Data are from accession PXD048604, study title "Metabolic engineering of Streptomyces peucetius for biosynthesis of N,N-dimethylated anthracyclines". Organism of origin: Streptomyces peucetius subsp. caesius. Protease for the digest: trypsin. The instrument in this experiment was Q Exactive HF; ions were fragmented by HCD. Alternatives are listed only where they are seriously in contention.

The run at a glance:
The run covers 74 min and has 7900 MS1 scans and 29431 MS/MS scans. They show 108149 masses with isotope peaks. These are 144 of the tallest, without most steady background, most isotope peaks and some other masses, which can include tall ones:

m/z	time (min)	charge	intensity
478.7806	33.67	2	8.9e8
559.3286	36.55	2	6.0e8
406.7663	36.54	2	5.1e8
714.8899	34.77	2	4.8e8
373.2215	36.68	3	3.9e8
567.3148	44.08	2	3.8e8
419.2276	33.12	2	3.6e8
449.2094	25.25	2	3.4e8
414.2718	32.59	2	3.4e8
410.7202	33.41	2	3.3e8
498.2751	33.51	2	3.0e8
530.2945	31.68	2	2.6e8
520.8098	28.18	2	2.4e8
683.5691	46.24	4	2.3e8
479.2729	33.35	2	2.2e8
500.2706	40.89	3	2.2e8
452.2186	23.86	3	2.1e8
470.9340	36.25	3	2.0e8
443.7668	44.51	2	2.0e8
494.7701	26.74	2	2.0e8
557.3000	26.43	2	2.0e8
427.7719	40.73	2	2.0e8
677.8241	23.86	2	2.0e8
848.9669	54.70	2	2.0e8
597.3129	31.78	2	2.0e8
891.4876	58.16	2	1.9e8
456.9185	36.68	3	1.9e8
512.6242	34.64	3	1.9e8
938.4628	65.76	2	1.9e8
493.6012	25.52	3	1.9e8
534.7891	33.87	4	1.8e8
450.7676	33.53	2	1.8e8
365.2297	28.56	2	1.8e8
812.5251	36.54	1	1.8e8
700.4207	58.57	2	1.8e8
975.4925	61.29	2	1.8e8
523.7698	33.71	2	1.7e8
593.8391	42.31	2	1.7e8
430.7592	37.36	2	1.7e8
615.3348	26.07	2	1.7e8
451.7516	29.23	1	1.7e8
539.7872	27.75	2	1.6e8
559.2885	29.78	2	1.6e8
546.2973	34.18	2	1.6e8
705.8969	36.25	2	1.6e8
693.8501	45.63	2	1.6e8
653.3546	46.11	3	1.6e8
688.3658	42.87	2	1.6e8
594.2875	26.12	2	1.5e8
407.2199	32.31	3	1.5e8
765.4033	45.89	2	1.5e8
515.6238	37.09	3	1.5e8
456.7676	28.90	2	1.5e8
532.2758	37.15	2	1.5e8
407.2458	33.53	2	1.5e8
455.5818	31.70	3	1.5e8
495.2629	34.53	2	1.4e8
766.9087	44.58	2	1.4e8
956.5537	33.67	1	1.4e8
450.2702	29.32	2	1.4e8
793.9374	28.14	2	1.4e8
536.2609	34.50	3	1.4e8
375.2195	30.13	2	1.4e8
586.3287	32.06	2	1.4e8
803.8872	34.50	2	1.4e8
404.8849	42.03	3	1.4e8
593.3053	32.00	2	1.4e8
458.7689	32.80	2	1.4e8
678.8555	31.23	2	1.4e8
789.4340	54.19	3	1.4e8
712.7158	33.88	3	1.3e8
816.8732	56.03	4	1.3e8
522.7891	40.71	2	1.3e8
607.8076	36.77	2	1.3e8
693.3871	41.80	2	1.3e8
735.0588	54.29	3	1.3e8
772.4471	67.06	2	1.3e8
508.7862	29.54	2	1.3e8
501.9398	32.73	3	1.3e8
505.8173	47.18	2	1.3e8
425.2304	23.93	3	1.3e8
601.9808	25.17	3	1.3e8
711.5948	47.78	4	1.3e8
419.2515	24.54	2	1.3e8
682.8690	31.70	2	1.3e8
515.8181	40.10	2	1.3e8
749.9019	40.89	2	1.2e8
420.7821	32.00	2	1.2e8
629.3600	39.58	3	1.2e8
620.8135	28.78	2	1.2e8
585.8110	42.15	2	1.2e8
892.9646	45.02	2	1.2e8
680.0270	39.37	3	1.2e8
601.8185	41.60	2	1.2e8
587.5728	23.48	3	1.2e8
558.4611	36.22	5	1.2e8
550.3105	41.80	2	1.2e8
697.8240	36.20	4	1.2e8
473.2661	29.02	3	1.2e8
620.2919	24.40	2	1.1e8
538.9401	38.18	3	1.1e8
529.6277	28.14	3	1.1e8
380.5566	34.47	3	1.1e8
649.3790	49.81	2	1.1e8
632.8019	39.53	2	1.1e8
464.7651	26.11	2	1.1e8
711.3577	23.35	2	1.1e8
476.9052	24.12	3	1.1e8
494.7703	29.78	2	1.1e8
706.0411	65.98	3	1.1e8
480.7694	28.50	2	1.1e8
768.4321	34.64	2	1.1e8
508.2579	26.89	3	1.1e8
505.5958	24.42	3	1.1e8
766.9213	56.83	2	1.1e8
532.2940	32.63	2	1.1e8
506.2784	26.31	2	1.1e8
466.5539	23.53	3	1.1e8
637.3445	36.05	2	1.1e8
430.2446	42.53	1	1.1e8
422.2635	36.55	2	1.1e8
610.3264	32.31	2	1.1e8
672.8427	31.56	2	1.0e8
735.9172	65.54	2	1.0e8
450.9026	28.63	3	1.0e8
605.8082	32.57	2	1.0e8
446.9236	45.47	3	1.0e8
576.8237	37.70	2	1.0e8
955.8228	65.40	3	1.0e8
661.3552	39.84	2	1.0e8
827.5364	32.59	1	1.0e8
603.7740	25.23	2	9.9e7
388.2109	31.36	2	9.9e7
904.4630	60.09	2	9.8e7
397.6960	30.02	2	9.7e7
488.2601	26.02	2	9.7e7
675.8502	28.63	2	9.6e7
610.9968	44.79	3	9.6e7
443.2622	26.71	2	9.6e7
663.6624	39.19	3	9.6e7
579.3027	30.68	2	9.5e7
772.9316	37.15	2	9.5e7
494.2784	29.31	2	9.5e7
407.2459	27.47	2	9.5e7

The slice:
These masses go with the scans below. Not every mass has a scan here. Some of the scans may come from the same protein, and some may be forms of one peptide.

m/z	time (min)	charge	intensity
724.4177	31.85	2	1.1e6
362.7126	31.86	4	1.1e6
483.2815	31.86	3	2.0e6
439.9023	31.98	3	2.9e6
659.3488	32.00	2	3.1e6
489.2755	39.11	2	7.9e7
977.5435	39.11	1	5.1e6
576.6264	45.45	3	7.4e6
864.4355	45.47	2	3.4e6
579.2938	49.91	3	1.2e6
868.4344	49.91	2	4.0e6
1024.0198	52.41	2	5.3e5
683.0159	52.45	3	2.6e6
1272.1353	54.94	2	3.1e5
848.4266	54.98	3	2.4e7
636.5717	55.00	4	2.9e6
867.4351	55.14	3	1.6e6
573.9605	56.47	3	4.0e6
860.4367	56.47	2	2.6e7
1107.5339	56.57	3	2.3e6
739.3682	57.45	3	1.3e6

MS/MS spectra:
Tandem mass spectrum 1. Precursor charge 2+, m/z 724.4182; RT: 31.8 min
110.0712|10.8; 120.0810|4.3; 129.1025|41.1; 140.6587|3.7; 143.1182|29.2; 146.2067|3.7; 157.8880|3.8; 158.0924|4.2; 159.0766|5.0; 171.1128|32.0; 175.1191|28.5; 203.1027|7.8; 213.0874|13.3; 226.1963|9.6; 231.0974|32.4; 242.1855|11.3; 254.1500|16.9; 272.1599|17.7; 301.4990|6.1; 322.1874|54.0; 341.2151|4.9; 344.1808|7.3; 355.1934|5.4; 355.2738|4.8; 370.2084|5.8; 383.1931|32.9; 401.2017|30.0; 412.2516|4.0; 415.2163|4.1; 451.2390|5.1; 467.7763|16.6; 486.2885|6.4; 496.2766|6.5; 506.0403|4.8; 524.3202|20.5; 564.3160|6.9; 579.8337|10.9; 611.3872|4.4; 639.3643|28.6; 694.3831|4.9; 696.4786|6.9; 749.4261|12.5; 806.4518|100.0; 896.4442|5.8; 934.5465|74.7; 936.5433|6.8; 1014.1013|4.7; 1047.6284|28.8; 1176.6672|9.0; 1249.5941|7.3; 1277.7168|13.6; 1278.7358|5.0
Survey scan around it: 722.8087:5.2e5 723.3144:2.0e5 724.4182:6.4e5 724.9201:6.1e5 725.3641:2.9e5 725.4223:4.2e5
Interpreted peaks: 175.1191 y1 +R; 322.1874 y2 +F; 564.3160 y4 +IE; 749.4261 y6 +GK; 806.4518 y7 +G; 934.5465 y8 +K; 467.7763 y8++; 1047.6284 y9 +I; 524.3202 y9++; 1176.6672 y10 +E; 1277.7168 y11 +T; 639.3643 y11++; 171.1128 b2 +AV; 272.1599 b3 +T; 401.2017 b4 +E; 158.0924 y1-NH3; 579.8337 y10-H2O++; 254.1500 b3-H2O; 383.1931 b4-H2O; 496.2766 b5-H2O; 143.1182 a2; 203.1027 int. TE-CO; 213.0874 int. TE-H2O; 231.0974 int. TE; 242.1855 int. IK; 344.1808 int. TEI; 120.0810 immonium F
Peptide: AVTEIKGGKIEFR
Confidence in the match: 99%

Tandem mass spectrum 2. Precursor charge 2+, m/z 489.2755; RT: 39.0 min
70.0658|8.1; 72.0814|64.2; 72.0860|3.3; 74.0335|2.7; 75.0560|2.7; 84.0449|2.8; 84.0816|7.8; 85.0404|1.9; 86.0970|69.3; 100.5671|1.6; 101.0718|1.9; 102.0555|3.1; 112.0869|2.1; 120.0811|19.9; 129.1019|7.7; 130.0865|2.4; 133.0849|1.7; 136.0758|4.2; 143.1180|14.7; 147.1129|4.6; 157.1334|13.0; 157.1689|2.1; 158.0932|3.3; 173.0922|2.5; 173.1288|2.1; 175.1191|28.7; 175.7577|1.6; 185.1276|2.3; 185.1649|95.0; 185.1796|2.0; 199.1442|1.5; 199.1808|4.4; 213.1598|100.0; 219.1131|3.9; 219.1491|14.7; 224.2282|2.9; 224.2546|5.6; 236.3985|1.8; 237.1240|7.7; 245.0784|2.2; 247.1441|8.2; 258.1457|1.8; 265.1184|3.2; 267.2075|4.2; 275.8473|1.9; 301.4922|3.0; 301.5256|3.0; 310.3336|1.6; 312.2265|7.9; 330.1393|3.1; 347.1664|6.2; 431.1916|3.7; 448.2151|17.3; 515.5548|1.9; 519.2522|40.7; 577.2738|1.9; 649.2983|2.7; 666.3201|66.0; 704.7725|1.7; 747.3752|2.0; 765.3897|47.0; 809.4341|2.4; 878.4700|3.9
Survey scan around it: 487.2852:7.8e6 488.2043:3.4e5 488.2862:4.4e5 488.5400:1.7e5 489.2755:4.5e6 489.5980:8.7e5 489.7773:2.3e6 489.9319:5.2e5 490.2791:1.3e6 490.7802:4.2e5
Interpreted peaks: 175.1191 y1 +R; 347.1664 y3 +GD; 448.2151 y4 +T; 519.2522 y5 +A; 666.3201 y6 +F; 765.3897 y7 +V; 878.4700 y8 +L; 213.1598 b2 +VL; 312.2265 b3 +V; 158.0932 y1-NH3; 330.1393 y3-NH3; 431.1916 y4-NH3; 649.2983 y6-NH3; 747.3752 y7-H2O; 185.1649 a2; 173.0922 int. AT; 219.1131 int. FA; 219.1491 int. VF-CO; 247.1441 int. VF; 72.0814 immonium V; 86.0970 immonium L/I; 112.0869 immonium R-NH3; 120.0811 immonium F
Peptide: VLVFATGDR
Confidence in the match: 99%

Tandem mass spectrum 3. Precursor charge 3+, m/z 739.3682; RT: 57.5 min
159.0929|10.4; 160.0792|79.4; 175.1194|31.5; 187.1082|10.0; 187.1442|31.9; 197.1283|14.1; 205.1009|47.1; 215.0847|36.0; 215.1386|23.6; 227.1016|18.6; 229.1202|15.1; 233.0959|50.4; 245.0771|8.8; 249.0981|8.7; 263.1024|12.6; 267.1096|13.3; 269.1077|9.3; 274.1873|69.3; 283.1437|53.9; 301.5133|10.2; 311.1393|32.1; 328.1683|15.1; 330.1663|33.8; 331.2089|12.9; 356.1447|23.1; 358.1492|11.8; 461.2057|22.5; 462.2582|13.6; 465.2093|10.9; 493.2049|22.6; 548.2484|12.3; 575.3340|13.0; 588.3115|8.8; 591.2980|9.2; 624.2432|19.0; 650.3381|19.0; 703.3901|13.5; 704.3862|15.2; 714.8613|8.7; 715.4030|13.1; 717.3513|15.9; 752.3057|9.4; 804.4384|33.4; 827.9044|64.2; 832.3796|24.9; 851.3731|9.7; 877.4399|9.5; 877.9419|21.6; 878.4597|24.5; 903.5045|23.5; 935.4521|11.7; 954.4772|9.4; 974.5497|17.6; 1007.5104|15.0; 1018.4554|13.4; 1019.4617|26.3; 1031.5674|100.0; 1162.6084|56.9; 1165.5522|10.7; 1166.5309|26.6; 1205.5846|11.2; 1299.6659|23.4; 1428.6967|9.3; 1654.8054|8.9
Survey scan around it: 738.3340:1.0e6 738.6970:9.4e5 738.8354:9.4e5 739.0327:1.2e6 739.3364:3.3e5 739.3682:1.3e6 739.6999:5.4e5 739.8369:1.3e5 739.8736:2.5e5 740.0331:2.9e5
Interpreted peaks: 591.2980 y5; 704.3862 y6 +I; 1205.5846 y11
Peptide: AAAAEAAGADIVGSDELIDEISK
Confidence in the match: 60%

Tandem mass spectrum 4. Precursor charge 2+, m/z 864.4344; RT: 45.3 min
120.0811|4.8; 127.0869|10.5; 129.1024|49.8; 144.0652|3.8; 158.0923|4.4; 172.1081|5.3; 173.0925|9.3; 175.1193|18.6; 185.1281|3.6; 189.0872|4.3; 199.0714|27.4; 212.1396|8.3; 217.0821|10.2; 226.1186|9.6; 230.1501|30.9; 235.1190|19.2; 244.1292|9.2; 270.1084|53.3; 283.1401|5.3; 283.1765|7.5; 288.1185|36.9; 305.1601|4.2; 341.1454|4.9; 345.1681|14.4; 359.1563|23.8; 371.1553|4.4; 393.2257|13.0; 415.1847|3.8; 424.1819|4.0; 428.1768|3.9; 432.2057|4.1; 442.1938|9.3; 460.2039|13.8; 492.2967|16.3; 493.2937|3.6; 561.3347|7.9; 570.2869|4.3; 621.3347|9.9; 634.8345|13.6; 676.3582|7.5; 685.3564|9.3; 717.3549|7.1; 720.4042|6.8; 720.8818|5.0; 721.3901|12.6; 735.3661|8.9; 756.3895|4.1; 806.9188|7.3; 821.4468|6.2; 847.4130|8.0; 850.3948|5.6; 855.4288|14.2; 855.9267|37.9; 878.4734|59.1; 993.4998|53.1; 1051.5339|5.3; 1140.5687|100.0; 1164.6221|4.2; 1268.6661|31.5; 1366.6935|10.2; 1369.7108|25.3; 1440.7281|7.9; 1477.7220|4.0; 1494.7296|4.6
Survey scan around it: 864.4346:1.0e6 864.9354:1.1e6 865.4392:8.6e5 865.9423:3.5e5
Interpreted peaks: 175.1193 y1 +R; 393.2257 y3 +AF; 492.2967 y4 +V; 621.3347 y5 +E; 720.4042 y6 +V; 821.4468 y7 +T; 878.4734 y8 +G; 993.4998 y9 +D; 1140.5687 y10 +F; 1268.6661 y11 +K; 634.8345 y11++; 1369.7108 y12 +T; 685.3564 y12++; 720.8818 y13++ +A; 756.3895 y14++ +A; 806.9188 y15++ +T; 217.0821 b2 +DT; 288.1185 b3 +A; 359.1563 b4 +A; 460.2039 b5 +T; 735.3661 b7 +KF; 850.3948 b8 +D; 158.0923 y1-NH3; 305.1601 y2-NH3; 676.3582 y12-H2O++; 199.0714 b2-H2O; 270.1084 b3-H2O; 341.1454 b4-H2O; 442.1938 b5-H2O; 570.2869 b6-H2O; 717.3549 b7-H2O; 189.0872 a2; 432.2057 a5; 855.4288 precursor-H2O++; 855.9267 precursor-NH3++; 173.0925 int. TA; 212.1396 int. TK-H2O; 226.1186 int. TAA-H2O; 230.1501 int. TK; 244.1292 int. TAA; 120.0811 immonium F
Peptide: DTAATKFDGTVEVAFR
Confidence in the match: 99%

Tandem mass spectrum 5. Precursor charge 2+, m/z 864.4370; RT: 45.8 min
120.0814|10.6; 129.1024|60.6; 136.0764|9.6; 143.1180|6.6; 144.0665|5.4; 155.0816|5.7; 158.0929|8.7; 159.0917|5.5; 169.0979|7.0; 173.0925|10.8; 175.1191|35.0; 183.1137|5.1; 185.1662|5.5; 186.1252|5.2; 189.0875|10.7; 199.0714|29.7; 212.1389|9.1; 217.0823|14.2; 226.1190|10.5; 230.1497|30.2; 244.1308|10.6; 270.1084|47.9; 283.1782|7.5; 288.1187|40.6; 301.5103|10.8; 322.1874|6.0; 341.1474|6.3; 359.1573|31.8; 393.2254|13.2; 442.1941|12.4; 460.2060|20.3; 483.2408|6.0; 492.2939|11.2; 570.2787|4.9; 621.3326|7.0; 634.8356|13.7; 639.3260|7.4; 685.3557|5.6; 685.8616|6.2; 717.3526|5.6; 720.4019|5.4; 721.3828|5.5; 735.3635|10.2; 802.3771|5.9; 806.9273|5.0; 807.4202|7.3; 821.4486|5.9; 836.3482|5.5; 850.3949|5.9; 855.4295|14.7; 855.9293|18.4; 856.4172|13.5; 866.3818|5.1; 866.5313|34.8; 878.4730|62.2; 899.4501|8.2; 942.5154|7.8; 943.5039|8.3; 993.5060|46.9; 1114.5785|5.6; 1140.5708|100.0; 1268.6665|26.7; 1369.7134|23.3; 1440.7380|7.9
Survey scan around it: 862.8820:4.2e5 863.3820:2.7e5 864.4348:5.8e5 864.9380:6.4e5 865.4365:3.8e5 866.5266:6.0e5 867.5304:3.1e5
Same precursor as scan 4. The peaks in common include scan 4's y8, y9, y10, y11, y11++, y12, y12++ and y15++.
Interpreted peaks: 175.1191 y1 +R; 322.1874 y2 +F; 393.2254 y3 +A; 492.2939 y4 +V; 621.3326 y5 +E; 720.4019 y6 +V; 821.4486 y7 +T; 878.4730 y8 +G; 993.5060 y9 +D; 1140.5708 y10 +F; 1268.6665 y11 +K; 634.8356 y11++; 1369.7134 y12 +T; 685.3557 y12++; 1440.7380 y13 +A; 806.9273 y15++ +TA; 217.0823 b2 +DT; 288.1187 b3 +A; 359.1573 b4 +A; 460.2060 b5 +T; 735.3635 b7 +KF; 850.3949 b8 +D; 158.0929 y1-NH3; 199.0714 b2-H2O; 270.1084 b3-H2O; 341.1474 b4-H2O; 442.1941 b5-H2O; 717.3526 b7-H2O; 189.0875 a2; 855.4295 precursor-H2O++; 855.9293 precursor-NH3++; 155.0816 int. TA-H2O; 173.0925 int. TA; 212.1389 int. TK-H2O; 226.1190 int. TAA-H2O; 230.1497 int. TK; 244.1308 int. TAA; 120.0814 immonium F; 685.8616 y12++ isotope
Peptide: DTAATKFDGTVEVAFR
Confidence in the match: 99%

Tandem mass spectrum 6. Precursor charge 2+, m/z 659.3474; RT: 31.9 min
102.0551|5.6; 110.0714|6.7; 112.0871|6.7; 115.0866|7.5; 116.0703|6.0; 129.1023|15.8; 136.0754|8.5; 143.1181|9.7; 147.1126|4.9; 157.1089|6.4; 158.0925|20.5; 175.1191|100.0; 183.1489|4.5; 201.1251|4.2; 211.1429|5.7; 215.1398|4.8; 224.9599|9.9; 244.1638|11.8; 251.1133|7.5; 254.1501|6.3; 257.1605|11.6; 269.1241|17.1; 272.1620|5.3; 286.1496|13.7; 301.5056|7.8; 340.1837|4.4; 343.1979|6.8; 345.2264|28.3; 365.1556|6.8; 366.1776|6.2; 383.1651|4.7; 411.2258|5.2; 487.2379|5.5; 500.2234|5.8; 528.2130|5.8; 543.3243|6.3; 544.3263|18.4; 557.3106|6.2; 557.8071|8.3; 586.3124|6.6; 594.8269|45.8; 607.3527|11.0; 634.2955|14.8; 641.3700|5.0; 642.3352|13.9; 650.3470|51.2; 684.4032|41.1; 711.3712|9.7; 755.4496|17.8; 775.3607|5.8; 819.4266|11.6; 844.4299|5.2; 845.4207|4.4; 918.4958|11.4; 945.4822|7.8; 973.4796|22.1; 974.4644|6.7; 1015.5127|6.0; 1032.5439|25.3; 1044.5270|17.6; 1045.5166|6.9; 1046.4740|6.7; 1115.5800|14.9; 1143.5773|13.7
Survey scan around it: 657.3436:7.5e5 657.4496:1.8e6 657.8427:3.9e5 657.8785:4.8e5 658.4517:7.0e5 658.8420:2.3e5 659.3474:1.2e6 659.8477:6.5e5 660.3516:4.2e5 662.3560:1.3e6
Interpreted peaks: 175.1191 y1 +R; 345.2264 y3 +AV; 684.4032 y6 +PLE; 755.4496 y7 +A; 918.4958 y8 +Y; 1032.5439 y9 +N; 594.8269 y10++ +R; 286.1496 b2 +ER; 634.2955 b5 +NYA; 366.1776 b6++ +P; 844.4299 b7 +L; 973.4796 b8 +E; 487.2379 b8++; 1044.5270 b9 +A; 1143.5773 b10 +V; 157.1089 y1-H2O; 158.0925 y1-NH3; 257.1605 y2-NH3; 1015.5127 y9-NH3; 586.3124 y10-NH3++; 269.1241 b2-NH3; 383.1651 b3-NH3; 102.0551 a1; 945.4822 a8; 1115.5800 a10; 650.3470 precursor-H2O++; 183.1489 int. PL-CO; 211.1429 int. PL; 340.1837 int. PLE; 411.2258 int. APLE; 112.0871 immonium R-NH3; 136.0754 immonium Y
Peptide: ERNYAPLEAVR
Confidence in the match: 90%

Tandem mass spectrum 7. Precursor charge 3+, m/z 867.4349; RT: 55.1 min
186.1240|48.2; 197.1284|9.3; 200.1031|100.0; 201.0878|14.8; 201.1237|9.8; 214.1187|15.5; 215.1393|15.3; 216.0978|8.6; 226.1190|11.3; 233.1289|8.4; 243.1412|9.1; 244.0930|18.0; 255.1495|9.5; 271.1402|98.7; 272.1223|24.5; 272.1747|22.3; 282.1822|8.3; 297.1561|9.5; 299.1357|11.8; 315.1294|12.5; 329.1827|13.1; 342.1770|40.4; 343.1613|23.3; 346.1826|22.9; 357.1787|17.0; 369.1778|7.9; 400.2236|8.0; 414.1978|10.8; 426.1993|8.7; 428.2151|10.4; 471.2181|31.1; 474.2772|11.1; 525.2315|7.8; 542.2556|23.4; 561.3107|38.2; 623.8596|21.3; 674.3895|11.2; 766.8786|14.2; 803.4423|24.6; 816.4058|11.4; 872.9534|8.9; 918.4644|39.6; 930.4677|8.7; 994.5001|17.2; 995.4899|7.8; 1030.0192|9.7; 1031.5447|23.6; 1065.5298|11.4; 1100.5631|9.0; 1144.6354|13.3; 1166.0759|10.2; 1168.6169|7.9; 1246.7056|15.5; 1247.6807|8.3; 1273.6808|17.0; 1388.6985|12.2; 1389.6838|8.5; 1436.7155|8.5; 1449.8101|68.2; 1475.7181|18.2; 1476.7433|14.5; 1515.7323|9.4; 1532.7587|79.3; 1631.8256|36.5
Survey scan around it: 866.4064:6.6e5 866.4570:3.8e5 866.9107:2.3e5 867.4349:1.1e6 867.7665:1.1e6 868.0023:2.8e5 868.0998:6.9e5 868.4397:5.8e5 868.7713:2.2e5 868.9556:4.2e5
Interpreted peaks: 346.1826 y3 +GNR; 474.2772 y4 +K; 561.3107 y5 +S; 674.3895 y6 +I; 803.4423 y7 +E; 918.4644 y8 +D; 1031.5447 y9 +I; 1144.6354 y10 +L; 1273.6808 y11 +E; 1388.6985 y12 +D; 1475.7181 y13 +S; 1532.7587 y14 +G; 766.8786 y14++; 1631.8256 y15 +V; 816.4058 y15++; 872.9534 y16++ +I; 930.4677 y17++ +D; 994.5001 y19++ +GA; 1030.0192 y20++ +A; 1065.5298 y21++ +A; 200.1031 b2 +[+57.0215]-AA; 271.1402 b3 +A; 342.1770 b4 +A; 471.2181 b5 +E; 542.2556 b6 +A; 329.1827 y6-NH3++; 1515.7323 y14-NH3; 243.1412 a3; 186.1240 int. KG; 201.0878 int. AE; 201.1237 int. IS; 214.1187 int. AAA; 244.0930 int. GAD; 272.1223 int. AAE; 315.1294 int. AGAD; 343.1613 int. AAAE; 357.1787 int. GADI
Peptide: [+57.0215]-AAAAEAAGADIVGSDELIDEISKGNR
Confidence in the match: 75%

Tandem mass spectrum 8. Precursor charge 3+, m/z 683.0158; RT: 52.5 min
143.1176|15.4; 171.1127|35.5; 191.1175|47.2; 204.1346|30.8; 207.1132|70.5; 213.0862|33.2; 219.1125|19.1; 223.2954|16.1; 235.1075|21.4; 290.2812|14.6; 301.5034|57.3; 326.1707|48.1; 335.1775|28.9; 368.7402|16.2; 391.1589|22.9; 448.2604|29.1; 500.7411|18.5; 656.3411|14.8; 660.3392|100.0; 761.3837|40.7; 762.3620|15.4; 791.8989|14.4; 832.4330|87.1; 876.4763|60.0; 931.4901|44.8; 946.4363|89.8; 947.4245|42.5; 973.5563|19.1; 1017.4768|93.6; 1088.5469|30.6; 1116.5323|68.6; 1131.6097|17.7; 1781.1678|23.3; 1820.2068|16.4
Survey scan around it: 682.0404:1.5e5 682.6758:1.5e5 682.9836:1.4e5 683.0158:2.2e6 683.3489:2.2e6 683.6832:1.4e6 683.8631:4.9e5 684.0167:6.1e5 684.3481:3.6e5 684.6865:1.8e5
Interpreted peaks: 204.1346 y2 +GK; 335.1775 y3 +M; 448.2604 y4 +L; 660.3392 y6 +PD; 761.3837 y7 +T; 832.4330 y8 +A; 931.4901 y9 +V; 946.4363 b8; 1017.4768 b9 +A; 1116.5323 b10 +V; 1088.5469 a10; 143.1176 int. AV-CO; 171.1127 int. AV; 213.0862 int. PD; 326.1707 int. PDL; 391.1589 int. NEF
Peptide: GNRLNEFDAVVATPDLMGK
Confidence in the match: 99%

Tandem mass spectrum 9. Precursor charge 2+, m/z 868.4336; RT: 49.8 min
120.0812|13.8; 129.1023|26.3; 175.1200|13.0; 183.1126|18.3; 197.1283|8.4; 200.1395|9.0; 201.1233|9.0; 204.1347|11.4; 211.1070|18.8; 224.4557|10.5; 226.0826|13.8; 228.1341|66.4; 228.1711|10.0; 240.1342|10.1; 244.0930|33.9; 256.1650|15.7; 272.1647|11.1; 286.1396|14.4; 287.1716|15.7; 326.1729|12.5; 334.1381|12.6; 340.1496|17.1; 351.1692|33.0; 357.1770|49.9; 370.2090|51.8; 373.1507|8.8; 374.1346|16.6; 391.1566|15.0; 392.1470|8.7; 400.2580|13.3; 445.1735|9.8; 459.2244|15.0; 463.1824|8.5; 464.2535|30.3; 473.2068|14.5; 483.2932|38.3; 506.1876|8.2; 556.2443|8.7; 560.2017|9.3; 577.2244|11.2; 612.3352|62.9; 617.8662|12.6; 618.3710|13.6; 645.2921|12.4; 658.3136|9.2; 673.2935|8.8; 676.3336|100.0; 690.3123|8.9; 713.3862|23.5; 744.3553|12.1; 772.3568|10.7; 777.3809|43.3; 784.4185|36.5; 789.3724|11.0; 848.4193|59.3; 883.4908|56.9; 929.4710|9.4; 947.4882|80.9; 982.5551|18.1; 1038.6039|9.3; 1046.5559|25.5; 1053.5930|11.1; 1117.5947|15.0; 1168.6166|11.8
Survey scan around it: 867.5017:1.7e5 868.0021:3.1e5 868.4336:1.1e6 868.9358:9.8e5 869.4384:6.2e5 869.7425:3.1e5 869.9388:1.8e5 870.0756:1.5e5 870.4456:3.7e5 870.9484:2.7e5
Interpreted peaks: 204.1347 y2 +GK; 351.1692 y3 +M[+15.9949]; 464.2535 y4 +L; 676.3336 y6 +PD; 777.3809 y7 +T; 848.4193 y8 +A; 947.4882 y9 +V; 1046.5559 y10 +V; 1117.5947 y11 +A; 228.1341 b2 +LN; 357.1770 b3 +E; 690.3123 b6 +FDA; 789.3724 b7 +V; 129.1023 y1-H2O; 287.1716 y3-CH4SO; 400.2580 y4-CH4SO; 612.3352 y6-CH4SO; 713.3862 y7-CH4SO; 784.4185 y8-CH4SO; 883.4908 y9-CH4SO; 929.4710 y9-H2O; 982.5551 y10-CH4SO; 1053.5930 y11-CH4SO; 1168.6166 y12-CH4SO; 211.1070 b2-NH3; 340.1496 b3-NH3; 772.3568 b7-NH3; 200.1395 a2; 226.0826 int. NE-H2O; 244.0930 int. NE; 286.1396 int. DAV; 326.1729 int. PDL; 334.1381 int. FDA; 374.1346 int. EFD-H2O; 392.1470 int. EFD; 463.1824 int. EFDA; 473.2068 int. PDLM[+15.9949]; 506.1876 int. NEFD; 120.0812 immonium F
Peptide: LNEFDAVVATPDLM[+15.9949]GK
Confidence in the match: 99%

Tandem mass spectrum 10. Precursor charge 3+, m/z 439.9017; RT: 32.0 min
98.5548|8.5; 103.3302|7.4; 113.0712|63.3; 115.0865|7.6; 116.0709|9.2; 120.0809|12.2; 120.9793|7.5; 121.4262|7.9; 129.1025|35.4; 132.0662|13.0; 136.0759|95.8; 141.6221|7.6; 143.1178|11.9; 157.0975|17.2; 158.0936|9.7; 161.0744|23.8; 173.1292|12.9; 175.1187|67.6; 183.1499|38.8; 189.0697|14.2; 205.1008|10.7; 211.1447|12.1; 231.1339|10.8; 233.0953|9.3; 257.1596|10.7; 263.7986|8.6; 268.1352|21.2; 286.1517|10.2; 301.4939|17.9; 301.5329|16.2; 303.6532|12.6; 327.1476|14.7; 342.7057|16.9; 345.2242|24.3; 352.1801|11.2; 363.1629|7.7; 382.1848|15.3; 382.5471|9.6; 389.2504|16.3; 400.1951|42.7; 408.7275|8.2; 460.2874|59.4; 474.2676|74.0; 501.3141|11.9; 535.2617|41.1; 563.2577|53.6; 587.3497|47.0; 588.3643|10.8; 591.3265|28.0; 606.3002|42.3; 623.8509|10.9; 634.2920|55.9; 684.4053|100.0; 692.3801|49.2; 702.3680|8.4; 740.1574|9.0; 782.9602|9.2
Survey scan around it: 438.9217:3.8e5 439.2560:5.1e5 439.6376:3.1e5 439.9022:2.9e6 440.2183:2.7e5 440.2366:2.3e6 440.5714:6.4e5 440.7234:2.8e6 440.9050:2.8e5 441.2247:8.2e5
The same neutral mass as scan 6, in a different charge state and at about the same time. The peaks in common include scan 6's b2, b5, y1, y3 and y6.
Interpreted peaks: 175.1187 y1 +R; 345.2242 y3 +AV; 474.2676 y4 +E; 587.3497 y5 +L; 684.4053 y6 +P; 342.7057 y6++; 286.1517 b2 +ER; 400.1951 b3 +N; 563.2577 b4 +Y; 634.2920 b5 +A; 158.0936 y1-NH3; 257.1596 y2-NH3; 382.1848 b3-H2O; 535.2617 a4; 606.3002 a5; 183.1499 int. PL-CO; 211.1447 int. PL; 136.0759 immonium Y
Peptide: ERNYAPLEAVR
Confidence in the match: 99%

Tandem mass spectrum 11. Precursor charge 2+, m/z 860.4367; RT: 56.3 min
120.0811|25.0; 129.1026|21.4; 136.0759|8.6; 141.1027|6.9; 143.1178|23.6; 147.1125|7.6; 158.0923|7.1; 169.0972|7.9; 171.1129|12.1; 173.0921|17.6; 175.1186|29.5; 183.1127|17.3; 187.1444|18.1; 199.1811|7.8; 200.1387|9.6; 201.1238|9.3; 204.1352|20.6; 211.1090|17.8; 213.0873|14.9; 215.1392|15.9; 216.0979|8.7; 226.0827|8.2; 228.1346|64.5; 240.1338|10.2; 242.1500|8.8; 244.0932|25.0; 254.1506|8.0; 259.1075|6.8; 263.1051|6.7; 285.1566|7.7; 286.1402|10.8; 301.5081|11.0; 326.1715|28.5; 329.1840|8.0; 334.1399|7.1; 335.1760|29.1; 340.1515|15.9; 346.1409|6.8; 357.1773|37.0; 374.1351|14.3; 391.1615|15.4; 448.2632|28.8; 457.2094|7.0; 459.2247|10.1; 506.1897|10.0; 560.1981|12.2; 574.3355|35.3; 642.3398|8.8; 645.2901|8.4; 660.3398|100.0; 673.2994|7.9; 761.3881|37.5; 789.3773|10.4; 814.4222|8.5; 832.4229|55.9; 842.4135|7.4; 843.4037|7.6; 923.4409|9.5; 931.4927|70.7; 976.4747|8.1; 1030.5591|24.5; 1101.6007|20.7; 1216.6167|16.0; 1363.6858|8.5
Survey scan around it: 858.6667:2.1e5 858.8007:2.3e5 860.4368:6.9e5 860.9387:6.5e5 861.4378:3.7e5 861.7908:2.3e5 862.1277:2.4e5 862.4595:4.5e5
Relative to scan 9, this peptide measures about 15.99 Da lighter. Recurring here: that scan's b2, b3, b7 and y2. Shifted by that mass: scan 9's y3 to 335.1760, y4 to 448.2632, y6 to 660.3398, y7 to 761.3881, y8 to 832.4229.
Interpreted peaks: 147.1125 y1 +K; 204.1352 y2 +G; 335.1760 y3 +M; 448.2632 y4 +L; 660.3398 y6 +PD; 761.3881 y7 +T; 832.4229 y8 +A; 931.4927 y9 +V; 1030.5591 y10 +V; 1101.6007 y11 +A; 1216.6167 y12 +D; 1363.6858 y13 +F; 228.1346 b2 +LN; 357.1773 b3 +E; 789.3773 b7; 129.1026 y1-H2O; 814.4222 y8-H2O; 211.1090 b2-NH3; 340.1515 b3-NH3; 200.1387 a2; 329.1840 a3; 143.1178 int. AV-CO; 171.1129 int. AV; 173.0921 int. AT; 213.0873 int. PD; 216.0979 int. NE-CO; 226.0827 int. NE-H2O; 244.0932 int. NE; 263.1051 int. FD; 286.1402 int. DAV; 326.1715 int. PDL; 334.1399 int. FDA; 391.1615 int. NEF; 457.2094 int. PDLM; 506.1897 int. NEFD; 120.0811 immonium F
Peptide: LNEFDAVVATPDLMGK
Confidence in the match: 99%

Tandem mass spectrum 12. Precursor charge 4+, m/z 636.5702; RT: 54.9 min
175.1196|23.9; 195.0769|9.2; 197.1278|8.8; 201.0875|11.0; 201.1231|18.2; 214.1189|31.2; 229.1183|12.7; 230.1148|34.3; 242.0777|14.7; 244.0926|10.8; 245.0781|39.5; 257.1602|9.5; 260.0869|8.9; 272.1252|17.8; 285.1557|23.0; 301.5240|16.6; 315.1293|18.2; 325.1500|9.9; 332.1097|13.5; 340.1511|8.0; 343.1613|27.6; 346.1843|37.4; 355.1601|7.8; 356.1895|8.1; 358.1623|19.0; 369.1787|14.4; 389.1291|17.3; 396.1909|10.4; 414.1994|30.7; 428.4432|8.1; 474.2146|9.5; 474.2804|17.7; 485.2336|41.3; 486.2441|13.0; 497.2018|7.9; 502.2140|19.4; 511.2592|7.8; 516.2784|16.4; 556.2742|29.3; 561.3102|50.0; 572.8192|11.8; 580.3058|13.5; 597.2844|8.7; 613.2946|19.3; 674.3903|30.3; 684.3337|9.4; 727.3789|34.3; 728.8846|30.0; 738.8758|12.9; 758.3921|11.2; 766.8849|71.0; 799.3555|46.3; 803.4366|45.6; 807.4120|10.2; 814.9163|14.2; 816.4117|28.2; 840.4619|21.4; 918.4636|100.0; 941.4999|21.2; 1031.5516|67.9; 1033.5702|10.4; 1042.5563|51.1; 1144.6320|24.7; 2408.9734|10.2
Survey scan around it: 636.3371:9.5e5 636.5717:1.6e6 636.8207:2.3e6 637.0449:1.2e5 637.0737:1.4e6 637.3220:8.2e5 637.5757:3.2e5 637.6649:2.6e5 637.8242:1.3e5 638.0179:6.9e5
Interpreted peaks: 175.1196 y1 +R; 346.1843 y3 +GN; 474.2804 y4 +K; 561.3102 y5 +S; 674.3903 y6 +I; 803.4366 y7 +E; 918.4636 y8 +D; 1031.5516 y9 +I; 516.2784 y9++; 1144.6320 y10 +L; 572.8192 y10++; 766.8849 y14++; 816.4117 y15++ +V; 214.1189 b3 +AAA; 285.1557 b4 +A; 414.1994 b5 +E; 485.2336 b6 +A; 556.2742 b7 +A; 613.2946 b8 +G; 684.3337 b9 +A; 799.3555 b10 +D; 807.4120 y15-H2O++; 396.1909 b5-H2O; 257.1602 a4; 201.0875 int. AE; 201.1231 int. IS; 229.1183 int. DI; 242.0777 int. GSD-H2O; 244.0926 int. GAD; 245.0781 int. DE; 260.0869 int. GSD; 272.1252 int. AAE; 315.1293 int. AGAD; 332.1097 int. SDE; 340.1511 int. DEL-H2O; 343.1613 int. AAAE; 358.1623 int. DEL; 389.1291 int. GSDE
Peptide: AAAAEAAGADIVGSDELIDEISKGNR
Confidence in the match: 99%

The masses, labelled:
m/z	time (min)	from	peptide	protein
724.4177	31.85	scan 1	AVTEIKGGKIEFR	rplA
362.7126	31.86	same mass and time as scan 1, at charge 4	AVTEIKGGKIEFR	rplA
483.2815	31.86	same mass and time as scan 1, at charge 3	AVTEIKGGKIEFR	rplA
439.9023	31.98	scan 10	ERNYAPLEAVR	rplA
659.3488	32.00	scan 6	ERNYAPLEAVR	rplA
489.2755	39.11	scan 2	VLVFATGDR	rplA
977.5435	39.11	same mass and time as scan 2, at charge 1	VLVFATGDR	rplA
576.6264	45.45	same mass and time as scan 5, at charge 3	DTAATKFDGTVEVAFR	rplA
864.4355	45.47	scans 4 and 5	DTAATKFDGTVEVAFR	rplA
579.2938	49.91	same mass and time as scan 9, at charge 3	LNEFDAVVATPDLM[+15.9949]GK	rplA
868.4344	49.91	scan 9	LNEFDAVVATPDLM[+15.9949]GK	rplA
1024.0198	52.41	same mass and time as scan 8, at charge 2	GNRLNEFDAVVATPDLMGK	rplA
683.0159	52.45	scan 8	GNRLNEFDAVVATPDLMGK	rplA
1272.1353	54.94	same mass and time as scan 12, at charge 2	AAAAEAAGADIVGSDELIDEISKGNR	rplA
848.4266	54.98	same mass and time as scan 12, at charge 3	AAAAEAAGADIVGSDELIDEISKGNR	rplA
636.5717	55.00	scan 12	AAAAEAAGADIVGSDELIDEISKGNR	rplA
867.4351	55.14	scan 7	[+57.0215]-AAAAEAAGADIVGSDELIDEISKGNR (uncertain)	rplA, if the peptide is right
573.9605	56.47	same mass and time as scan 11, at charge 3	LNEFDAVVATPDLMGK	rplA
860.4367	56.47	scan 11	LNEFDAVVATPDLMGK	rplA
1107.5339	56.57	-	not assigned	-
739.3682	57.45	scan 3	AAAAEAAGADIVGSDELIDEISK (uncertain)	rplA, if the peptide is right

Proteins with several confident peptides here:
- Scans 1, 2, 4, 5, 6, 8, 9, 10, 11 and 12: 7 peptides of Large ribosomal subunit protein uL1 (rplA, A0ABY6I9X2). These scans cover residues 17-27, 31-46, 74-124 and 153-165 of its 242 residues. Scans 3 and 7 may belong here too.